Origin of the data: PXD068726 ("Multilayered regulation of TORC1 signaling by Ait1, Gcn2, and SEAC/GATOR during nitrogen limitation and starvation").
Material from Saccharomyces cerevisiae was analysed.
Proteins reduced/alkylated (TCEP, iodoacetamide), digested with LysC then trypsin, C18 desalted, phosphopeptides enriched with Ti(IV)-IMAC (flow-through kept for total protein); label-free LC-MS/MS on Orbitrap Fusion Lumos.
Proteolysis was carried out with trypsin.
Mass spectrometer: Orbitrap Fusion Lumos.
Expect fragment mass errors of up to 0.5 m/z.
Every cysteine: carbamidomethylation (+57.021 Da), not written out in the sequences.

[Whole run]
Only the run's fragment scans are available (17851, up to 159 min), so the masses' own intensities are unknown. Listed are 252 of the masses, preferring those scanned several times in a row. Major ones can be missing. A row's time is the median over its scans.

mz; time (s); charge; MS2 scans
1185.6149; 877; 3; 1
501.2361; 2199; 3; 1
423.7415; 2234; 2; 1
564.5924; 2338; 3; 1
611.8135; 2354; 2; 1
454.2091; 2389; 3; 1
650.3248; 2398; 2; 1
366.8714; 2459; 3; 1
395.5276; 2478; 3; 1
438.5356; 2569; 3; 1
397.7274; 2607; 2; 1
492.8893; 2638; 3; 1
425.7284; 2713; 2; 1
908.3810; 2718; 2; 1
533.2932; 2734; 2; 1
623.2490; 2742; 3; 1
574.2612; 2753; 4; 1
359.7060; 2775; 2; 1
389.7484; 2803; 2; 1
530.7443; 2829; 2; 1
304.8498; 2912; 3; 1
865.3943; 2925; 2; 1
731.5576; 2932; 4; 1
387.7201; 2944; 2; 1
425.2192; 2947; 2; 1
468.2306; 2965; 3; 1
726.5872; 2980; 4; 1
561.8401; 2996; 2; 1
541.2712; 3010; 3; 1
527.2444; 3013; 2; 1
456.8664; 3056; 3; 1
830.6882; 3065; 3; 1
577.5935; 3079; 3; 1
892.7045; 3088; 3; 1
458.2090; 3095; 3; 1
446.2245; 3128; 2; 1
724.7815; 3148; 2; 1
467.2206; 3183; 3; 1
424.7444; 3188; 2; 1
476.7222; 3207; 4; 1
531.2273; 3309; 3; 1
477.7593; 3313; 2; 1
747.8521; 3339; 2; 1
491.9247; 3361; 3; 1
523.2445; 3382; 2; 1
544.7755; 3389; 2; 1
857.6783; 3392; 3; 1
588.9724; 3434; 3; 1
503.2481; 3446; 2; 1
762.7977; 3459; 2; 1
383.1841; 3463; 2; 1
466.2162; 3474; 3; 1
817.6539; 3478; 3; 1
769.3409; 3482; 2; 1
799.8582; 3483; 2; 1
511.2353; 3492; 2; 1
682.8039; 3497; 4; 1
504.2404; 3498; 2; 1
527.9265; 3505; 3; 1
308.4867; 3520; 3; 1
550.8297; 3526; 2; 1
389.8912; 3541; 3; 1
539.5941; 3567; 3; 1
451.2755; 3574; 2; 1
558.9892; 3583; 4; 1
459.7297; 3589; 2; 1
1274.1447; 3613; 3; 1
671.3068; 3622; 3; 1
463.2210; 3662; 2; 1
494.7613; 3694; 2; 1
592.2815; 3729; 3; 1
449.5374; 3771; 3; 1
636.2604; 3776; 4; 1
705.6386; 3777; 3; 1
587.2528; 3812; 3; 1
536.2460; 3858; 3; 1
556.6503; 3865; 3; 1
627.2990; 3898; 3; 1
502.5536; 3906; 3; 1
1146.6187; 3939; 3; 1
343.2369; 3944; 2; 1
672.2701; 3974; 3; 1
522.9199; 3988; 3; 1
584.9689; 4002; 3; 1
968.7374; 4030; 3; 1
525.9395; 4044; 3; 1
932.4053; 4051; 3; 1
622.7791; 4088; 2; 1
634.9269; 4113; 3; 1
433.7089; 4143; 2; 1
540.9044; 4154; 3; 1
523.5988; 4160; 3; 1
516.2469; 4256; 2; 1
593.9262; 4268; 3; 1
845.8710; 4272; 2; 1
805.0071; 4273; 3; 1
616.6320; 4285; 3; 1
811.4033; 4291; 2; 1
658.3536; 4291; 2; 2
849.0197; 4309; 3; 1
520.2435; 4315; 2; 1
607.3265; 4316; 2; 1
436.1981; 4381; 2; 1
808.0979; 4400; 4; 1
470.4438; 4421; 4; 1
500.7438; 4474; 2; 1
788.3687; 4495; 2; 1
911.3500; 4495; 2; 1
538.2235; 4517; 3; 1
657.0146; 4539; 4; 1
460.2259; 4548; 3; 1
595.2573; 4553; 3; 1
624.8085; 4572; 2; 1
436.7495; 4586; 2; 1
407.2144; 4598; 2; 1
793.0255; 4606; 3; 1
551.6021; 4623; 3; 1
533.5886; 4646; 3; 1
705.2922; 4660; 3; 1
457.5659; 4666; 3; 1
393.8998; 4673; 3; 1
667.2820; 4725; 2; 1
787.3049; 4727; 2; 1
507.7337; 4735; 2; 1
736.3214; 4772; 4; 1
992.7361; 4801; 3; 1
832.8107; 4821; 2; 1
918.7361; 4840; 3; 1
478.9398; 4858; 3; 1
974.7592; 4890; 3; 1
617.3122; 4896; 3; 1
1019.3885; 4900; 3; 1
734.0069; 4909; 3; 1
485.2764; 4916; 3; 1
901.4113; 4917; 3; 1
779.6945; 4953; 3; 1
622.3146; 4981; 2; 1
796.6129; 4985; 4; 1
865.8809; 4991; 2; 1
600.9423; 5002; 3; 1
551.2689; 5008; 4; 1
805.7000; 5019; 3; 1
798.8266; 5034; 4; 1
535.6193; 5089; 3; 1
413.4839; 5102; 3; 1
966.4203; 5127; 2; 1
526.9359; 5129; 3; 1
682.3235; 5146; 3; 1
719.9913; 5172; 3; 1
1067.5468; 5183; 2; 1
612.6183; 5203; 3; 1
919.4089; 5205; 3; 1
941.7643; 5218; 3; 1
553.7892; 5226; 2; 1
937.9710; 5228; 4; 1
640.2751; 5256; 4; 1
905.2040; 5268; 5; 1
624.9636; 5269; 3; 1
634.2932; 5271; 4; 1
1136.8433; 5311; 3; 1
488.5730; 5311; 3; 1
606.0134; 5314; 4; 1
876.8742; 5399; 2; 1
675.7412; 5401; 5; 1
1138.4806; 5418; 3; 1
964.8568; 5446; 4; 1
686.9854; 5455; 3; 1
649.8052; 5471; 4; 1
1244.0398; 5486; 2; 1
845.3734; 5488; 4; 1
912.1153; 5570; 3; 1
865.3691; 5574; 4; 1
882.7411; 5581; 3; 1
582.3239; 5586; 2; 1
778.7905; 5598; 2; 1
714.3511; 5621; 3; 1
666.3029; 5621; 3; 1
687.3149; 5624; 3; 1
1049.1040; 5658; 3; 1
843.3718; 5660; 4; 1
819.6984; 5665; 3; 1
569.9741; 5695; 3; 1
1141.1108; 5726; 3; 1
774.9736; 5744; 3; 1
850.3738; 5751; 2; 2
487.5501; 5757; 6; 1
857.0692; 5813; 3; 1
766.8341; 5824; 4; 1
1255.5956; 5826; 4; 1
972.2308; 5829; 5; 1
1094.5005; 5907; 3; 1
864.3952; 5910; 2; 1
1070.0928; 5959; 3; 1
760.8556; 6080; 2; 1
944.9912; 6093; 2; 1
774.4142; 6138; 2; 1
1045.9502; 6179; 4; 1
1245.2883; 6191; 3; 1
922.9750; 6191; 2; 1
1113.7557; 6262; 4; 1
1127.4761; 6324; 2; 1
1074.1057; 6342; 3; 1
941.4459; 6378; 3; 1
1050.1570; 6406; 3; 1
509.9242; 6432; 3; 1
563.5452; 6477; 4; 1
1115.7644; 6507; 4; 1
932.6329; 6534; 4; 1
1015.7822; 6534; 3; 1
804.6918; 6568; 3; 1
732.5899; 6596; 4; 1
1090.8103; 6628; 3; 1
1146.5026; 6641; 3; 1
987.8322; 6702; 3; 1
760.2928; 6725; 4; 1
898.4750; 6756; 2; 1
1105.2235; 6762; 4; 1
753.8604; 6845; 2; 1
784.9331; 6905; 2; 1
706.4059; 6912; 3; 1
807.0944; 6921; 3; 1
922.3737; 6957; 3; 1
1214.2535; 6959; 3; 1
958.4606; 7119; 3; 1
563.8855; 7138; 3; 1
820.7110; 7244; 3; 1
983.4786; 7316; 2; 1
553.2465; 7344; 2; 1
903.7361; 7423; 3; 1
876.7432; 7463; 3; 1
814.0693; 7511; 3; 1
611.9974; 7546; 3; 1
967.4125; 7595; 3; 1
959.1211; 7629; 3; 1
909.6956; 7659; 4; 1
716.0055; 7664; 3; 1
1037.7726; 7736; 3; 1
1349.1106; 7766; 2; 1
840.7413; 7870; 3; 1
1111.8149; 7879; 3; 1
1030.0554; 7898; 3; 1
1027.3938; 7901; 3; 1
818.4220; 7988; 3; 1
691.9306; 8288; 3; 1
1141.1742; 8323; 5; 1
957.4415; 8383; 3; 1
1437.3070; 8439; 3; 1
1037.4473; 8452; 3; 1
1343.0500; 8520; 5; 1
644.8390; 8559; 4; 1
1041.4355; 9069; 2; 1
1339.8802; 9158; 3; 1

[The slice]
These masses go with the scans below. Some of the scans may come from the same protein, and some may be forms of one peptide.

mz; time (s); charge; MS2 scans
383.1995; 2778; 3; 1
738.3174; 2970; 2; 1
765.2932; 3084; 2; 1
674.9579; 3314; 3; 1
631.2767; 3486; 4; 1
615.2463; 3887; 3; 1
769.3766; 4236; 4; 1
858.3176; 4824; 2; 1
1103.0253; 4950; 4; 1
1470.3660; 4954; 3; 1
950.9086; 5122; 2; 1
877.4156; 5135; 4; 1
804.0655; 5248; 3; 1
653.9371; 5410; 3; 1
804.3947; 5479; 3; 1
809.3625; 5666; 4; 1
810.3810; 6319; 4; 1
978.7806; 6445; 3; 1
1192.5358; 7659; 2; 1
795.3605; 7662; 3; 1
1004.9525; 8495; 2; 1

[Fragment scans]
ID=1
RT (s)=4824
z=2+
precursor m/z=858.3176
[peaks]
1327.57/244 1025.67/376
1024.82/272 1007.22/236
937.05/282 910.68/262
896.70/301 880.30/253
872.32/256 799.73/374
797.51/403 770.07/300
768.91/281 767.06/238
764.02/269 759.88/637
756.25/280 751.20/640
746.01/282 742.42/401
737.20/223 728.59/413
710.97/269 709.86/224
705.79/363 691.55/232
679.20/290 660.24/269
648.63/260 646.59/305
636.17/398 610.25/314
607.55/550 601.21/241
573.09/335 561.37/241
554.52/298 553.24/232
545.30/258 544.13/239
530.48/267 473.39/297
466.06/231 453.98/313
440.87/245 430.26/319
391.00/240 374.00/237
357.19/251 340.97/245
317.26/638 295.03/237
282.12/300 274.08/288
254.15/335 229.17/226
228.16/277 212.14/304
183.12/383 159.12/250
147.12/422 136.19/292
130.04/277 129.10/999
Ion assignments:
y1	147.12
y3	317.26
y4	430.26
y5	545.30
y11(2+)	646.59
b6	742.42
y1-H2O	129.10
b2-H3PO4	212.14
b5-NH3	610.25
b8-NH3	1007.22
a2	282.12
Candidate: KT(+79.97)DDSDS(+79.97)DM(+15.99)DIGIK
How sure: possible
Alternative assignments: KTDDS(+79.97)DS(+79.97)DM(+15.99)DIGIK (unlikely); KT(+79.97)DDS(+79.97)DSDM(+15.99)DIGIK (unlikely)
Too few site-determining ions to place the modification firmly.
Protein: Pre-rRNA-processing protein ESF1 (ESF1, Q06344)

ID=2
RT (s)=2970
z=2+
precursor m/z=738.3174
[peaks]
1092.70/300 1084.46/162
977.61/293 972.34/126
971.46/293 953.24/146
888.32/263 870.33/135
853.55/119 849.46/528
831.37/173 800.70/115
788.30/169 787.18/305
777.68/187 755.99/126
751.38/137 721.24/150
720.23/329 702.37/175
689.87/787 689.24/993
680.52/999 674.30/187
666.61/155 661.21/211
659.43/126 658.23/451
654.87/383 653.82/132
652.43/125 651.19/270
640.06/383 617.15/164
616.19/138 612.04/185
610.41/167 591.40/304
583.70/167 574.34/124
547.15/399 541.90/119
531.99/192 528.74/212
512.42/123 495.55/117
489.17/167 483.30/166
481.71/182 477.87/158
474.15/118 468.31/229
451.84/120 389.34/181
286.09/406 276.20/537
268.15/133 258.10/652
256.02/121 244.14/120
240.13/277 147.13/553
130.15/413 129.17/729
Ion assignments:
y1	147.13
y2	276.20
y3	389.34
y5	591.40
y6	720.23
y7	849.46
y8	977.61
y9	1092.70
y9(2+)	547.15
y11(2+)	654.87
y1-H2O	129.17
y5-NH3	574.34
y6-H2O	702.37
b3-H3PO4	286.09
b6-H3PO4	658.23
b8-H3PO4	888.32
parent-H3PO4(2+)	689.24
y6+i	721.24
Candidate: S(+79.97)SEDKEETTIEK
How sure: probable
Alternative assignments: SS(+79.97)EDKEETTIEK (unlikely)
Too few site-determining ions to place the modification firmly.
Protein: Pre-rRNA-processing protein ESF1 (ESF1, Q06344)

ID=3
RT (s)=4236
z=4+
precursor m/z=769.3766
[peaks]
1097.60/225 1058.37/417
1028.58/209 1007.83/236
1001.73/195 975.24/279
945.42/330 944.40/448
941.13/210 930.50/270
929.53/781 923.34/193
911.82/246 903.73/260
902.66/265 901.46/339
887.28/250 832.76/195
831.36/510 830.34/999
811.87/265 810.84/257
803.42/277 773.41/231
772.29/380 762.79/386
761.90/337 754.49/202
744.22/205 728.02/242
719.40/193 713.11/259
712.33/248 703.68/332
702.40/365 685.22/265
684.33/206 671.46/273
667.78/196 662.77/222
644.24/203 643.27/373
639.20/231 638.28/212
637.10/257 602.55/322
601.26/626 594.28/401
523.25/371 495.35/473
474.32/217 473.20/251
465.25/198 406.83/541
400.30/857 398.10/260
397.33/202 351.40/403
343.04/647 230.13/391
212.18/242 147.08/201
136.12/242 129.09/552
Ion assignments:
y1	147.08
y3	343.04
y4	400.30
y6	643.27
y7	772.29
y8	887.28
y9	944.40
y10	1058.37
y14(2+)	728.02
b2(2+)	136.12
b4	473.20
b5	601.26
b6	702.40
b7	830.34
b8	929.53
b8(2+)	465.25
b9	1028.58
b6-H2O	684.33
b6-NH3	685.22
b10-H3PO4	1097.60
b13-H3PO4(2+)	712.33
b17-H3PO4(3+)	602.55
a1 or y1-H2O	129.09
b14(2+) or b15-H3PO4(2+)	810.84
y6+i	644.24
y7+i	773.41
b7+i	831.36
b8+i	930.50
y9+i	945.42
Candidate: RNTTQTQVVS(+79.97)PTKVPNANNGDENEGPVK
How sure: probable
Alternative assignments: RNTTQTQVVSPT(+79.97)KVPNANNGDENEGPVK (unlikely)
Too few site-determining ions to place the modification firmly.
Protein: Spindle pole body component 110 (SPC110, P32380)

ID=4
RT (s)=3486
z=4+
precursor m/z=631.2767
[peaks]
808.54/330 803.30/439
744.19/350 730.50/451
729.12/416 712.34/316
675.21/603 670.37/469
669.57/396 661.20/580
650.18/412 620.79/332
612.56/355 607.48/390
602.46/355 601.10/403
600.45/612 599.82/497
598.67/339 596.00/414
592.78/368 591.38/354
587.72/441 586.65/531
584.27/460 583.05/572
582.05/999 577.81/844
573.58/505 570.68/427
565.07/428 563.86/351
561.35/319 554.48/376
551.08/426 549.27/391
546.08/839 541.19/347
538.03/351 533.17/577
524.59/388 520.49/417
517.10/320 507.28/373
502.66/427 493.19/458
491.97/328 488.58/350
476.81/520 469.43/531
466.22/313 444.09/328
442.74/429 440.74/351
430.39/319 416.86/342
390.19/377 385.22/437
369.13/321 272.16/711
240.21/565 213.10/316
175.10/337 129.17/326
Ion assignments: no ion series assigned
Candidate: none found

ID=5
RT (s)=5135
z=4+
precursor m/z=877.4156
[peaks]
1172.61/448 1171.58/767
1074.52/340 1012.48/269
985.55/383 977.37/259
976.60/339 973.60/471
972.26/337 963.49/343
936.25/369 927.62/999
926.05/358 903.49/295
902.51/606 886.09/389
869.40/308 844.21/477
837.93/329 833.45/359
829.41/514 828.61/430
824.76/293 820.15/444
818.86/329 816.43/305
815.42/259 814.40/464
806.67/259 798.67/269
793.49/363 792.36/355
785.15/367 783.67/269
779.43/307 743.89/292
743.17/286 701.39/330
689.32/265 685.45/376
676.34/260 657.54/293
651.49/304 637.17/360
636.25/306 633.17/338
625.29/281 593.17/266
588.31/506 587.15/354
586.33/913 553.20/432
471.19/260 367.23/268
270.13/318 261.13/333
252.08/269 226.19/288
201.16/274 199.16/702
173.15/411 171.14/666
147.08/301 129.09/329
Ion assignments:
y1	147.08
y2	261.13
y5	588.31
y6	701.39
y8	902.51
y9	973.60
y10	1074.52
y11	1171.58
y16(2+)	820.15
y27(3+)	972.26
b2	201.16
b5	593.17
b13(2+)	792.36
b17(2+)	985.55
b17(3+)	657.54
y1-H2O	129.09
b3-H3PO4	270.13
b4-H3PO4	367.23
b13-H3PO4(2+)	743.17
b15-H3PO4(2+)	829.41
b16-H3PO4(2+)	886.09
a2	173.15
b26(3+) or b17-H3PO4(2+)	936.25
y8+i	903.49
y11+i	1172.61
Candidate: SLS(+79.97)PKFSHHS(+79.97)NSNTAITPAPTPTASNINNVNK
How sure: unlikely
Alternative assignments: SLS(+79.97)PKFS(+79.97)HHSNSNTAITPAPTPTASNINNVNK (unlikely); SLS(+79.97)PKFSHHSNS(+79.97)NTAITPAPTPTASNINNVNK (unlikely); SLS(+79.97)PKFSHHSNSNT(+79.97)AITPAPTPTASNINNVNK (unlikely)
Too few site-determining ions to place the modification firmly.
Protein: Serine/threonine-protein kinase HAL4/SAT4 (SAT4, P25333)

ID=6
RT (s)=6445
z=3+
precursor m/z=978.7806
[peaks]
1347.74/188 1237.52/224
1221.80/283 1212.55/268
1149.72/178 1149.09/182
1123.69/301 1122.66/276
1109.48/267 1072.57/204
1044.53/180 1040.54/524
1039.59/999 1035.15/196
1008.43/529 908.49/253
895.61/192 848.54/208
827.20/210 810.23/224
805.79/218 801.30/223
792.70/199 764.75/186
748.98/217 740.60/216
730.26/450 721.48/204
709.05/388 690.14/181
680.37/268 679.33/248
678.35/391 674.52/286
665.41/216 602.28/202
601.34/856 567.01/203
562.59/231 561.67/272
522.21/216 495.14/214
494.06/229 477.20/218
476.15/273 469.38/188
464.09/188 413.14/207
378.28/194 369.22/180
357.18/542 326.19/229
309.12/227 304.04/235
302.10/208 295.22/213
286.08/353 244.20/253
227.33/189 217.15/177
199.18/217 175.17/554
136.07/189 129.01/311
Ion assignments:
y1	175.17
y4	464.09
y6	678.35
y9	1008.43
y10	1109.48
y11	1237.52
y15(2+)	810.23
b2	217.15
b3	304.04
b5	522.21
b3-H2O	286.08
b4-H2O	357.18
b6-H2O	601.34
b6-H2O+i	602.28
Candidate: TDSAFPLSSKDS(+79.97)PGINQTTNDITSSDR
How sure: likely
Alternative assignments: TDSAFPLSS(+79.97)KDSPGINQTTNDITSSDR (unlikely); TDSAFPLS(+79.97)SKDSPGINQTTNDITSSDR (unlikely)
Too few site-determining ions to place the modification firmly.
Protein: Histidine permease (HIP1, P06775)

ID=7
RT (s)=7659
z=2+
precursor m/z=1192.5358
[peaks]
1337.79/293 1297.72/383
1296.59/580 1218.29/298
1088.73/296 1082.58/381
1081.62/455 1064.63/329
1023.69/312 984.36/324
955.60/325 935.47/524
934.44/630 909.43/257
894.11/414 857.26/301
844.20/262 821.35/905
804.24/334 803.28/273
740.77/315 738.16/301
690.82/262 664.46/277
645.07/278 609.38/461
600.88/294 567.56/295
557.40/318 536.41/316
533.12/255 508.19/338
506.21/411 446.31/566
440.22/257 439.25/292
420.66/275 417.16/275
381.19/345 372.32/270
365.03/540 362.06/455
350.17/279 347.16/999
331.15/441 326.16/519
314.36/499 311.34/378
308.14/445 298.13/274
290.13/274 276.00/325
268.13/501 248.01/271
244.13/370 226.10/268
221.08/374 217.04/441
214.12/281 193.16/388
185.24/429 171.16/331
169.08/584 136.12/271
Ion assignments:
y3	347.16
y4	446.31
y5	609.38
b2	221.08
b3	308.14
y7-H3PO4	821.35
y8-H3PO4	934.44
y9-H3PO4	1081.62
y11-H3PO4	1296.59
b3-H2O	290.13
b5-H2O	533.12
a2	193.16
immonium Y	136.12
y9-H3PO4+i	1082.58
y11-H3PO4+i	1297.72
Candidate: GYSENPVENSQFLT(+79.97)EYVATR
How sure: confident
Protein: Mitogen-activated protein kinase SLT2/MPK1 (SLT2, Q00772)

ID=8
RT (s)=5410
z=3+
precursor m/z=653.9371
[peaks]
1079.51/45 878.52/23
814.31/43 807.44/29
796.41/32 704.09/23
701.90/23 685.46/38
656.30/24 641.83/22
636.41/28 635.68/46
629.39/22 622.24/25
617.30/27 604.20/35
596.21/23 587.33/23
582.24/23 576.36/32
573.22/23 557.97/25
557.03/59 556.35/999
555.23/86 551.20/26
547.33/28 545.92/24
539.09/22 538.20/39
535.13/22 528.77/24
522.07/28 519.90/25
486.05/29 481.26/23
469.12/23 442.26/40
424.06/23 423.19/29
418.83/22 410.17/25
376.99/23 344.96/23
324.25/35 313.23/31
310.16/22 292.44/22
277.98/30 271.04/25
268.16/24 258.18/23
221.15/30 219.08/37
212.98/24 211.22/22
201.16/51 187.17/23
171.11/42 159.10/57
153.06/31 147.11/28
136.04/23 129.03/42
Ion assignments:
y1	147.11
y4	442.26
y6	685.46
y7	814.31
a2	219.08
Candidate: DMNS(+79.97)ETFQIEQDHASK
How sure: possible
Alternative assignments: DMNSET(+79.97)FQIEQDHASK (unlikely)
Too few site-determining ions to place the modification firmly.
Protein: Protein kinase C-like 1 (PKC1, P24583)

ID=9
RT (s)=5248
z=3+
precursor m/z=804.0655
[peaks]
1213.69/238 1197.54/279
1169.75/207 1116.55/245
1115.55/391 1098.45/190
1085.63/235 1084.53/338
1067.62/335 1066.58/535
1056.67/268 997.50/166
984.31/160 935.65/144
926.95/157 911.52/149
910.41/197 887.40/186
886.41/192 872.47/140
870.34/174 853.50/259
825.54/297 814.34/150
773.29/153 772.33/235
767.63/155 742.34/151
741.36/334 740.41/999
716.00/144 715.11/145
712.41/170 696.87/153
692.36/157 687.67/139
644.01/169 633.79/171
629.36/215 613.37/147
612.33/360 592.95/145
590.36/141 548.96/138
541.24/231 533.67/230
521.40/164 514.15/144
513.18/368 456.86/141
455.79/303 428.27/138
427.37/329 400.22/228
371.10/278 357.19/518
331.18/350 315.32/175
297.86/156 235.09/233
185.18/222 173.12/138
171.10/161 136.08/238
Ion assignments:
y3	331.18
y8	870.34
y9	984.31
y19(2+)	935.65
b3	357.19
b5	541.24
b6	612.33
b7	740.41
b8	853.50
b8(2+)	427.37
b9	910.41
b9(2+)	455.79
b10	997.50
b11	1084.53
b12	1197.54
y4-H3PO4	400.22
y5-H3PO4	513.18
y8-H3PO4	772.33
y9-H3PO4	886.41
y12-H3PO4	1115.55
b11-H2O	1066.58
b12-H2O(2+)	590.36
a7	712.41
y5-H3PO4+i	514.15
b6+i	613.37
b7+i	741.36
b11-H2O+i	1067.62
b11+i	1085.63
y12-H3PO4+i	1116.55
Candidate: RTVPSAQLGSSIGTANGSDLS(+79.97)PSK
How sure: confident
Protein: Protein kinase C-like 1 (PKC1, P24583)

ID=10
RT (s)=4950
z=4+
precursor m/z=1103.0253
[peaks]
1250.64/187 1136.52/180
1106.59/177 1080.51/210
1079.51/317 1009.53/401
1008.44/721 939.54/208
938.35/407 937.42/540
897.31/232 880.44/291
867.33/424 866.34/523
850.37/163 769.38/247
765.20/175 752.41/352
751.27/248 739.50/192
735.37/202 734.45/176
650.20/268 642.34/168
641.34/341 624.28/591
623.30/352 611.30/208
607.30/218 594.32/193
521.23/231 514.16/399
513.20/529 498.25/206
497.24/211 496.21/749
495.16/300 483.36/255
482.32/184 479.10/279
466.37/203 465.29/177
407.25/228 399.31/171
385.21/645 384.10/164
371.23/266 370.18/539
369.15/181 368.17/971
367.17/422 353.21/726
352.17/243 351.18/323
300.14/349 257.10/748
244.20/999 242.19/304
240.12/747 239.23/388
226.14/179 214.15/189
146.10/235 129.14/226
Ion assignments:
y2	244.20
y3	407.25
y4	521.23
y5	650.20
y7	866.34
y8	937.42
y9	1008.44
y10	1079.51
y12	1250.64
b2	242.19
b3	370.18
b4	483.36
b5	611.30
b6	739.50
y1-H2O	129.14
y2-H2O	226.14
b4-H2O	465.29
b5-NH3	594.32
b7-NH3	850.37
b9-NH3	1106.59
a2	214.15
y8+i	938.35
y9+i	1009.53
y10+i	1080.51
Candidate: QLQLQQQQQQQQQQQQQQQQPSDVDNGNAAASEENYPK
How sure: probable
Protein: Mitogen-activated protein kinase SLT2/MPK1 (SLT2, Q00772)

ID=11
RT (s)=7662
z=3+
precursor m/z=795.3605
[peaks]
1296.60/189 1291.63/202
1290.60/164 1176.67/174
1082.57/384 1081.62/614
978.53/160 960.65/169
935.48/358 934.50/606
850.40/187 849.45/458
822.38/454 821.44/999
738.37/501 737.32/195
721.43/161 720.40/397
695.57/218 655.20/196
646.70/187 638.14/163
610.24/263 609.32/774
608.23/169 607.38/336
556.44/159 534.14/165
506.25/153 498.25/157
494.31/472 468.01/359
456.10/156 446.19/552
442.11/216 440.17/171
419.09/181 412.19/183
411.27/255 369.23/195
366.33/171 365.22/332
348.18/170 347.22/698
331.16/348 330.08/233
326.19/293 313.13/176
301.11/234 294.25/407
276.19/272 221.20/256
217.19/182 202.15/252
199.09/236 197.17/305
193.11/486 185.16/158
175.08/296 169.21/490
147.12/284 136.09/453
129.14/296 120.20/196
Same neutral mass as scan 7, in a different charge state and at about the same time. Shared peaks include scan 7's b2, y3, y4 and y5.
Ion assignments:
y1	175.08
y2	276.19
y3	347.22
y4	446.19
y5	609.32
y6	738.37
b2	221.20
y3-NH3	330.08
y6-H2O	720.40
y7-H3PO4	821.44
y7-H3PO4(2+)	411.27
y8-H3PO4	934.50
y9-H3PO4	1081.62
y10-NH3	1290.60
y11-H3PO4	1296.60
b4-H2O	419.09
b5-NH3	534.14
a2	193.11
immonium F	120.20
immonium Y	136.09
y5+i	610.24
y6-H2O+i	721.43
y7-H3PO4+i	822.38
y8-H3PO4+i	935.48
Candidate: GYSENPVENSQFLT(+79.97)EYVATR
How sure: probable
Protein: Mitogen-activated protein kinase SLT2/MPK1 (SLT2, Q00772)

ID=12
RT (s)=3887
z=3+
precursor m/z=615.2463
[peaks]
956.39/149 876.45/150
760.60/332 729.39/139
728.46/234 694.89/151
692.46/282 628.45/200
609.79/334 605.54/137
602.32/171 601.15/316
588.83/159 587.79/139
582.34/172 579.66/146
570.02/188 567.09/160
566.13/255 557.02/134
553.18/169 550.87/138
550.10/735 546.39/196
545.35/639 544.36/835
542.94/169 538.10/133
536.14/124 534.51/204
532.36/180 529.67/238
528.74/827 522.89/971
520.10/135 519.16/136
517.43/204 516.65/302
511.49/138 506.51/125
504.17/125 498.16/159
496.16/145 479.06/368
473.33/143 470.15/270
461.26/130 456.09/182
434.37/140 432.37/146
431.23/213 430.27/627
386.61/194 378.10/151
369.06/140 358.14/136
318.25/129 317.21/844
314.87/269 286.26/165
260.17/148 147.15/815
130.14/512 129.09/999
Ion assignments:
y1	147.15
y2	260.17
y3	317.21
y4	430.27
y6	692.46
b4	473.33
b8(2+)	519.16
y8-H3PO4	876.45
y12-H3PO4(2+)	694.89
b7-H3PO4(2+)	386.61
b8-H3PO4(2+)	470.15
b10-H3PO4(2+)	601.15
y1-H2O or b2(2+)	129.09
y4+i	431.23
Candidate: KKTDDS(+79.97)DS(+79.97)DM(+15.99)DIGIK
How sure: likely
Alternative assignments: KKT(+79.97)DDSDS(+79.97)DM(+15.99)DIGIK (unlikely)
Too few site-determining ions to place the modification firmly.
Protein: Pre-rRNA-processing protein ESF1 (ESF1, Q06344)

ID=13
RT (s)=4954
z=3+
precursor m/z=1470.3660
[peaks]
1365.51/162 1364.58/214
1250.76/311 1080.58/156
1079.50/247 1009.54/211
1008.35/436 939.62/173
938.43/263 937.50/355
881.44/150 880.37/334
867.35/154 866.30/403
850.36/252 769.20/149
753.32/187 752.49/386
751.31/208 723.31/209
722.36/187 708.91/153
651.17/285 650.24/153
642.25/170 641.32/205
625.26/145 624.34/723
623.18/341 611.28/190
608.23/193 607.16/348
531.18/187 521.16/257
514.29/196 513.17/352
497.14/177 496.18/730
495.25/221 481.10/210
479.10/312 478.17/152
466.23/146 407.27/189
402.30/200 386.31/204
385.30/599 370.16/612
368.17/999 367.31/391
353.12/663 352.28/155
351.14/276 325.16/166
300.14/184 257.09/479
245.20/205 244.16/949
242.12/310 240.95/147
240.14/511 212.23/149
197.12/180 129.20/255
Same neutral mass as scan 10, at another charge and at about the same time. The peaks in common include scan 10's y2, y3, y4, y5, y7, y8, y9 and y10.
Ion assignments:
y2	244.16
y3	407.27
y4	521.16
y5	650.24
y7	866.30
y8	937.50
y9	1008.35
y10	1079.50
y13	1364.58
b2	242.12
b3	370.16
b5	611.28
b3-NH3	353.12
b4-NH3	466.23
b6-NH3	722.36
b7-NH3	850.36
y12 or y23-H2O(2+)	1250.76
y8+i	938.43
y9+i	1009.54
y10+i	1080.58
y13+i	1365.51
Candidate: QLQLQQQQQQQQQQQQQQQQPSDVDNGNAAASEENYPK
How sure: probable
Protein: Mitogen-activated protein kinase SLT2/MPK1 (SLT2, Q00772)

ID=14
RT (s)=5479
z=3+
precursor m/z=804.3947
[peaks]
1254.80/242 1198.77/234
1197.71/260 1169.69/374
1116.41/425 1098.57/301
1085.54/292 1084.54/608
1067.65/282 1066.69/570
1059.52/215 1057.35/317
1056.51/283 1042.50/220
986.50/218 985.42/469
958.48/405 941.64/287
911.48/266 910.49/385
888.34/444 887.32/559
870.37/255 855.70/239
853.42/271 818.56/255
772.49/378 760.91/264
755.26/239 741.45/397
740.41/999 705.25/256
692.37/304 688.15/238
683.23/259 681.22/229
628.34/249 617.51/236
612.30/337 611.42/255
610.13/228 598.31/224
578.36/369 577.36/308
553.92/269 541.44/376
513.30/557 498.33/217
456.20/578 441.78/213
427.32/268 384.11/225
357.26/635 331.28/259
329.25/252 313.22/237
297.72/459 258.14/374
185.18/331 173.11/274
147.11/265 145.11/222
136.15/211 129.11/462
Relative to scan 9, this peptide measures about 0.99 Da heavier. The peaks in common include that scan's b7, b8, b8(2+), b9, b11, b12, y3 and y8.
Ion assignments:
y1	147.11
y3	331.28
y4	498.33
y5	611.42
y8	870.37
y9	985.42
y10	1056.51
b2	258.14
b3	357.26
b5	541.44
b6	612.30
b7	740.41
b8	853.42
b8(2+)	427.32
b9	910.49
b11	1084.54
b12	1197.71
b13	1254.80
y3-H2O	313.22
y5-H3PO4	513.30
y10-H3PO4	958.48
y11-H3PO4	1059.52
a3	329.25
a1 or y1-H2O	129.11
y6-H3PO4 or b13(2+)	628.34
b7+i	741.45
b9+i	911.48
y9+i	986.50
b11+i	1085.54
b12+i	1198.77
Candidate: RTVPSAQLGSSIGTAN(+0.98)GSDLS(+79.97)PSK
How sure: probable
Protein: Protein kinase C-like 1 (PKC1, P24583)

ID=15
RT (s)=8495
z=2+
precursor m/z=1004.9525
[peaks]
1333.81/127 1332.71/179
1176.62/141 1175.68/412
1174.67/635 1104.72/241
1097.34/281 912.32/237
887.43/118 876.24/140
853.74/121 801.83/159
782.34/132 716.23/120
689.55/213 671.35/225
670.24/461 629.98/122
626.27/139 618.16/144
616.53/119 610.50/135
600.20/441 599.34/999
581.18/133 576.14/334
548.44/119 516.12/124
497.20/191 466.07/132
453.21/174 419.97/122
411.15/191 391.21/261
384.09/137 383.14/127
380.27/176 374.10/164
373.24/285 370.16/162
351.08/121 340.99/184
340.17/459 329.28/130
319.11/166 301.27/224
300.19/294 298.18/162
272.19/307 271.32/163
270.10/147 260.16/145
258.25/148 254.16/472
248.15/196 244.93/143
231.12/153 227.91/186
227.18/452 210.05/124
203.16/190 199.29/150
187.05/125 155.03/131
Ion assignments:
y2	260.16
y3	373.24
y5	599.34
y6	670.24
y10	1174.67
y12	1332.71
b3	370.16
b3-H3PO4	272.19
b6-H2O	716.23
y5+i	600.20
y6+i	671.35
y10+i	1175.68
y12+i	1333.81
Candidate: TS(+79.97)TFCGTPEFMAPEILK
How sure: possible
Alternative assignments: TST(+79.97)FCGTPEFMAPEILK (unlikely); T(+79.97)STFCGTPEFMAPEILK (unlikely)
Too few site-determining ions to place the modification firmly.
Protein: Protein kinase C-like 1 (PKC1, P24583)

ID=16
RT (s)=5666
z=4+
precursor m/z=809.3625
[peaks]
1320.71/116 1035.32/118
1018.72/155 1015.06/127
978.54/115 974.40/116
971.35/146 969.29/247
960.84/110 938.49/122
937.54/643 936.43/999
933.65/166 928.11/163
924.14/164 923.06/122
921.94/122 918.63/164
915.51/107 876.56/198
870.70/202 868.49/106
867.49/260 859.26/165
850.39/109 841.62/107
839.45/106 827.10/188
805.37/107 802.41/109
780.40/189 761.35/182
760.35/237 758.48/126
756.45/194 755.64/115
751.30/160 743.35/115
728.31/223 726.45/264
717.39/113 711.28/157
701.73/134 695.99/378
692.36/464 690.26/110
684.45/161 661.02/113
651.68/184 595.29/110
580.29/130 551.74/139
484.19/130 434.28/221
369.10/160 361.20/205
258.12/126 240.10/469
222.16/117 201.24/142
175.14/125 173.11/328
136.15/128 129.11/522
Ion assignments:
y1	175.14
y4	434.28
y6	726.45
y7	839.45
y8	936.43
y16(3+)	651.68
b2	258.12
b6	760.35
y13-H3PO4(2+)	758.48
y14-H3PO4(2+)	827.10
y15-H3PO4(2+)	870.70
b2-H2O	240.10
b4-H2O	484.19
b8-H2O	971.35
b13-H2O(2+)	802.41
immonium Y	136.15
y8+i	937.54
Candidate: EKEDEENDIT(+79.97)NSHINRLT(+79.97)PLYETSAR
How sure: possible
Alternative assignments: EKEDEENDITNS(+79.97)HINRLT(+79.97)PLYETSAR (possible)
Too few site-determining ions to place the modification firmly.
Protein: Kinetochore protein SLK19 (SLK19, Q08581)

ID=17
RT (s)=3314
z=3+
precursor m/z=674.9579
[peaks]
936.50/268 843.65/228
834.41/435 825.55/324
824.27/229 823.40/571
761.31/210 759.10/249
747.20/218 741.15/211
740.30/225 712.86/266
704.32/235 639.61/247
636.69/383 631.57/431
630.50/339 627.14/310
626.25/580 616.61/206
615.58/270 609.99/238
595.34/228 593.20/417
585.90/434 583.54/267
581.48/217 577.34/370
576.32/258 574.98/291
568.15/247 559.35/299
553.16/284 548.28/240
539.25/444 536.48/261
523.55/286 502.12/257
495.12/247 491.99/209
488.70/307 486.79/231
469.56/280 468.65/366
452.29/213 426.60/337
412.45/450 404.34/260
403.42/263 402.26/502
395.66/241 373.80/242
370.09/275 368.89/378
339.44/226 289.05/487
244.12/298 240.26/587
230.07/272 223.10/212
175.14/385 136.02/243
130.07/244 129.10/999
Ion assignments:
y1	175.14
y2	289.05
y3	402.26
y4	539.25
y5	626.25
y6	740.30
y12(2+)	761.31
b4	502.12
b8(2+)	495.12
y7-H3PO4	823.40
y8-H3PO4	936.50
y14-H3PO4(2+)	834.41
b10-H3PO4(2+)	593.20
a2	230.07
y5+i	627.14
y7-H3PO4+i	824.27
Candidate: EKEDEENDIT(+79.97)NSHINR
How sure: probable
Protein: Kinetochore protein SLK19 (SLK19, Q08581)

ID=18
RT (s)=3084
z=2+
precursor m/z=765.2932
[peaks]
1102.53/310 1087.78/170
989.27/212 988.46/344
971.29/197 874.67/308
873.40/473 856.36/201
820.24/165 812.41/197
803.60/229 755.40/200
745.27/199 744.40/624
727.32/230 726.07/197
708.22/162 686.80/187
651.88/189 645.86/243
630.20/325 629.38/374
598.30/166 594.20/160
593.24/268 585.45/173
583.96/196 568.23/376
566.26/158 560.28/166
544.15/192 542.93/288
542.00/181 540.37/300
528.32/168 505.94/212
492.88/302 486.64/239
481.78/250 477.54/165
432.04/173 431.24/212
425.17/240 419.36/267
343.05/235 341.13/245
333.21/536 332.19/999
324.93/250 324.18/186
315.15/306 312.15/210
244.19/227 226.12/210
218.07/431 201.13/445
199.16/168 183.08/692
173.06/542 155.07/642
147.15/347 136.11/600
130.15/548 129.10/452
Ion assignments:
y1	147.15
y2	218.07
y3	332.19
y4	431.24
y5	560.28
y6	727.32
y8	971.29
b2	201.13
y1-H2O	129.10
y6-H3PO4	629.38
y7-H3PO4	744.40
y8-H3PO4	873.40
y9-H3PO4	988.46
y10-H3PO4	1102.53
y12-H3PO4(2+)	651.88
b2-H2O	183.08
b3-H2O	312.15
a2	173.06
y6-H3PO4(2+) or y3-NH3	315.15
y7-H3PO4+i	745.27
y9-H3PO4+i	989.27
Candidate: EAENDEDS(+79.97)EVNAK
How sure: confident
Protein: Pre-rRNA-processing protein ESF1 (ESF1, Q06344)

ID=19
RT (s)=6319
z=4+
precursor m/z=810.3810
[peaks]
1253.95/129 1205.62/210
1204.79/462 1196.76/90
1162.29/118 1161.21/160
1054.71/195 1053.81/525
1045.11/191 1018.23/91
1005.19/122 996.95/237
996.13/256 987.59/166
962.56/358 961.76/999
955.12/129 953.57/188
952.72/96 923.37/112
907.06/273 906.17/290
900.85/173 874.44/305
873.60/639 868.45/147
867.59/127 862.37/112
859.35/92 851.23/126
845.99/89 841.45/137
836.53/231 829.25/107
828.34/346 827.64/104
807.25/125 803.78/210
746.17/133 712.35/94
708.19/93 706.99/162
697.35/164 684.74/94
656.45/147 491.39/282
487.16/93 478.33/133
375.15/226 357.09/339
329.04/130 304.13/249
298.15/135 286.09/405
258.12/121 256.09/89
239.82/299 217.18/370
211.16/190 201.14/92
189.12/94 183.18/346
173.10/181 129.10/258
Ion assignments:
y3	478.33
y3(2+)	239.82
y7	868.45
y8(2+)	491.39
y11(2+)	656.45
y14(2+)	828.34
y17(2+)	961.76
y18(2+)	1045.11
y21(3+)	807.25
y22(2+)	1253.95
b2	217.18
b3	304.13
b4	375.15
y18-H3PO4(2+)	996.13
y19-H3PO4(2+)	1053.81
y21-H3PO4(2+)	1161.21
y22-H3PO4(2+)	1204.79
b3-H2O	286.09
b4-H2O	357.09
a2	189.12
y24-H3PO4(3+) or y23(3+)	873.60
b18-H2O(2+) or y25(3+)	955.12
Candidate: TDSAFPLSSKDS(+79.97)PGINQTTNDITSSDRFR isolated at M+1
How sure: probable
Protein: Histidine permease (HIP1, P06775)

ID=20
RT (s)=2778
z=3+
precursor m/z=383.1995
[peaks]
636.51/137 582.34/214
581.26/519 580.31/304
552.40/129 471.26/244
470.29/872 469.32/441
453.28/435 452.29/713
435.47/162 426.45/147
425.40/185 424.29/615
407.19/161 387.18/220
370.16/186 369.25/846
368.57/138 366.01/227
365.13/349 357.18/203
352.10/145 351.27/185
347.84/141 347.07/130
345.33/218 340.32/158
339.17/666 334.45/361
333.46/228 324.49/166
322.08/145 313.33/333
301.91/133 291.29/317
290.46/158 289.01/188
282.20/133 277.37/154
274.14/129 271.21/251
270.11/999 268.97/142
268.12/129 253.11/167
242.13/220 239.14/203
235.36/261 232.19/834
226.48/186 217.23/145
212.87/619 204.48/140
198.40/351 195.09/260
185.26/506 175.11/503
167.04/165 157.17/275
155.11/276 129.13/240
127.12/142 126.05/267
Ion assignments:
y1	175.11
y2	232.19
y3	369.25
y3(2+)	185.26
b2	270.11
b3	357.18
b4	470.29
a1	129.13
a2	242.13
y3+i	370.16
b4+i	471.26
Candidate: RISLQT(+79.97)HGR
How sure: likely
Alternative assignments: RIS(+79.97)LQTHGR (unlikely)
Too few site-determining ions to place the modification firmly.
Protein: Protein kinase C-like 1 (PKC1, P24583)

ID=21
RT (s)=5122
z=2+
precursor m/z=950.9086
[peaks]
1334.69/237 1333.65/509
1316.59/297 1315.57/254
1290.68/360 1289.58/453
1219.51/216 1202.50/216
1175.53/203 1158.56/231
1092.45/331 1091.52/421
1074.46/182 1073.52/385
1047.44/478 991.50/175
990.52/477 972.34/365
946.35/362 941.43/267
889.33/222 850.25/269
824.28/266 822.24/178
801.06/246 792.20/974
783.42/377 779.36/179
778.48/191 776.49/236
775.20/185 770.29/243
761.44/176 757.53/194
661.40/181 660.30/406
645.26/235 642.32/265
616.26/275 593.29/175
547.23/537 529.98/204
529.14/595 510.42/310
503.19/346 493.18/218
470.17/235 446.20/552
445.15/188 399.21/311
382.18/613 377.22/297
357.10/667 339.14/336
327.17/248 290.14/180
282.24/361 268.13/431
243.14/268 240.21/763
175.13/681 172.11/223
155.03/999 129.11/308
Ion assignments:
y2	290.14
y3	377.22
y5	645.26
y15(2+)	850.25
b4	357.10
b5	470.17
y4-H3PO4	446.20
y5-H3PO4	547.23
y6-H3PO4	660.30
y7-H3PO4	775.20
y8-H3PO4	889.33
y9-H3PO4	990.52
y10-H3PO4	1091.52
y11-H3PO4	1219.51
y12-H3PO4	1333.65
b3-H2O	282.24
b4-H2O	339.14
y1 or a2	175.13
y6-H3PO4+i	661.40
y9-H3PO4+i	991.50
y10-H3PO4+i	1092.45
y12-H3PO4+i	1334.69
Candidate: DSPGINQTTNDITS(+79.97)SDR
How sure: possible
Alternative assignments: DSPGINQTTNDITSS(+79.97)DR (unlikely); DSPGINQTTNDIT(+79.97)SSDR (unlikely)
Too few site-determining ions to place the modification firmly.
Protein: Histidine permease (HIP1, P06775)

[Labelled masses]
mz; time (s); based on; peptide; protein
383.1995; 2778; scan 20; RISLQT(+79.97)HGR (site uncertain); PKC1
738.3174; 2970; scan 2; S(+79.97)SEDKEETTIEK (site uncertain); ESF1
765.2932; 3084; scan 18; EAENDEDS(+79.97)EVNAK; ESF1
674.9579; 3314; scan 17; EKEDEENDIT(+79.97)NSHINR; SLK19
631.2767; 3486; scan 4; no label; -
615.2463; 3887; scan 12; KKTDDS(+79.97)DS(+79.97)DM(+15.99)DIGIK (site uncertain); ESF1
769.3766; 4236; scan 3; RNTTQTQVVS(+79.97)PTKVPNANNGDENEGPVK (site uncertain); SPC110
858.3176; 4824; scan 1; KT(+79.97)DDSDS(+79.97)DM(+15.99)DIGIK (site uncertain); ESF1
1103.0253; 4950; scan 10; QLQLQQQQQQQQQQQQQQQQPSDVDNGNAAASEENYPK; SLT2
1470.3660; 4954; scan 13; QLQLQQQQQQQQQQQQQQQQPSDVDNGNAAASEENYPK; SLT2
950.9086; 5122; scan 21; DSPGINQTTNDITS(+79.97)SDR (site uncertain); HIP1
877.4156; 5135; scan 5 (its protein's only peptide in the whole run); SLS(+79.97)PKFSHHS(+79.97)NSNTAITPAPTPTASNINNVNK (site uncertain); SAT4 (rests on one peptide)
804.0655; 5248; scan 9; RTVPSAQLGSSIGTANGSDLS(+79.97)PSK; PKC1
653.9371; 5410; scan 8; DMNS(+79.97)ETFQIEQDHASK (site uncertain); PKC1
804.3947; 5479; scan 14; RTVPSAQLGSSIGTAN(+0.98)GSDLS(+79.97)PSK; PKC1
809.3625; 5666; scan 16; EKEDEENDIT(+79.97)NSHINRLT(+79.97)PLYETSAR (site uncertain); SLK19
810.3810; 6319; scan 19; TDSAFPLSSKDS(+79.97)PGINQTTNDITSSDRFR isolated at M+1; HIP1
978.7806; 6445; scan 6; TDSAFPLSSKDS(+79.97)PGINQTTNDITSSDR (site uncertain); HIP1
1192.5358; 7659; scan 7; GYSENPVENSQFLT(+79.97)EYVATR; SLT2
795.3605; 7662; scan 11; GYSENPVENSQFLT(+79.97)EYVATR; SLT2
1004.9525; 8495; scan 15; TS(+79.97)TFCGTPEFMAPEILK (site uncertain); PKC1

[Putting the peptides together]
- Scans 1, 2, 12 and 18: 4 peptides of Pre-rRNA-processing protein ESF1 (ESF1, Q06344). These scans cover residues 79-91, 218-232 and 424-435 of its 628 residues.
- Scans 6, 19 and 21: 3 peptides of Histidine permease (HIP1, P06775). These scans cover residues 43-71 of its 603 residues.
- Scans 7, 10, 11 and 13: 2 peptides of Mitogen-activated protein kinase SLT2/MPK1 (SLT2, Q00772). These scans cover residues 177-196 and 372-409 of its 484 residues.
- Scans 8, 9, 14, 15 and 20: 4 peptides of Protein kinase C-like 1 (PKC1, P24583). These scans cover residues 557-580, 621-629, 758-773 and 981-997 of its 1151 residues.
- Scans 16 and 17: 2 peptides of Kinetochore protein SLK19 (SLK19, Q08581). These scans cover residues 256-281 of its 821 residues.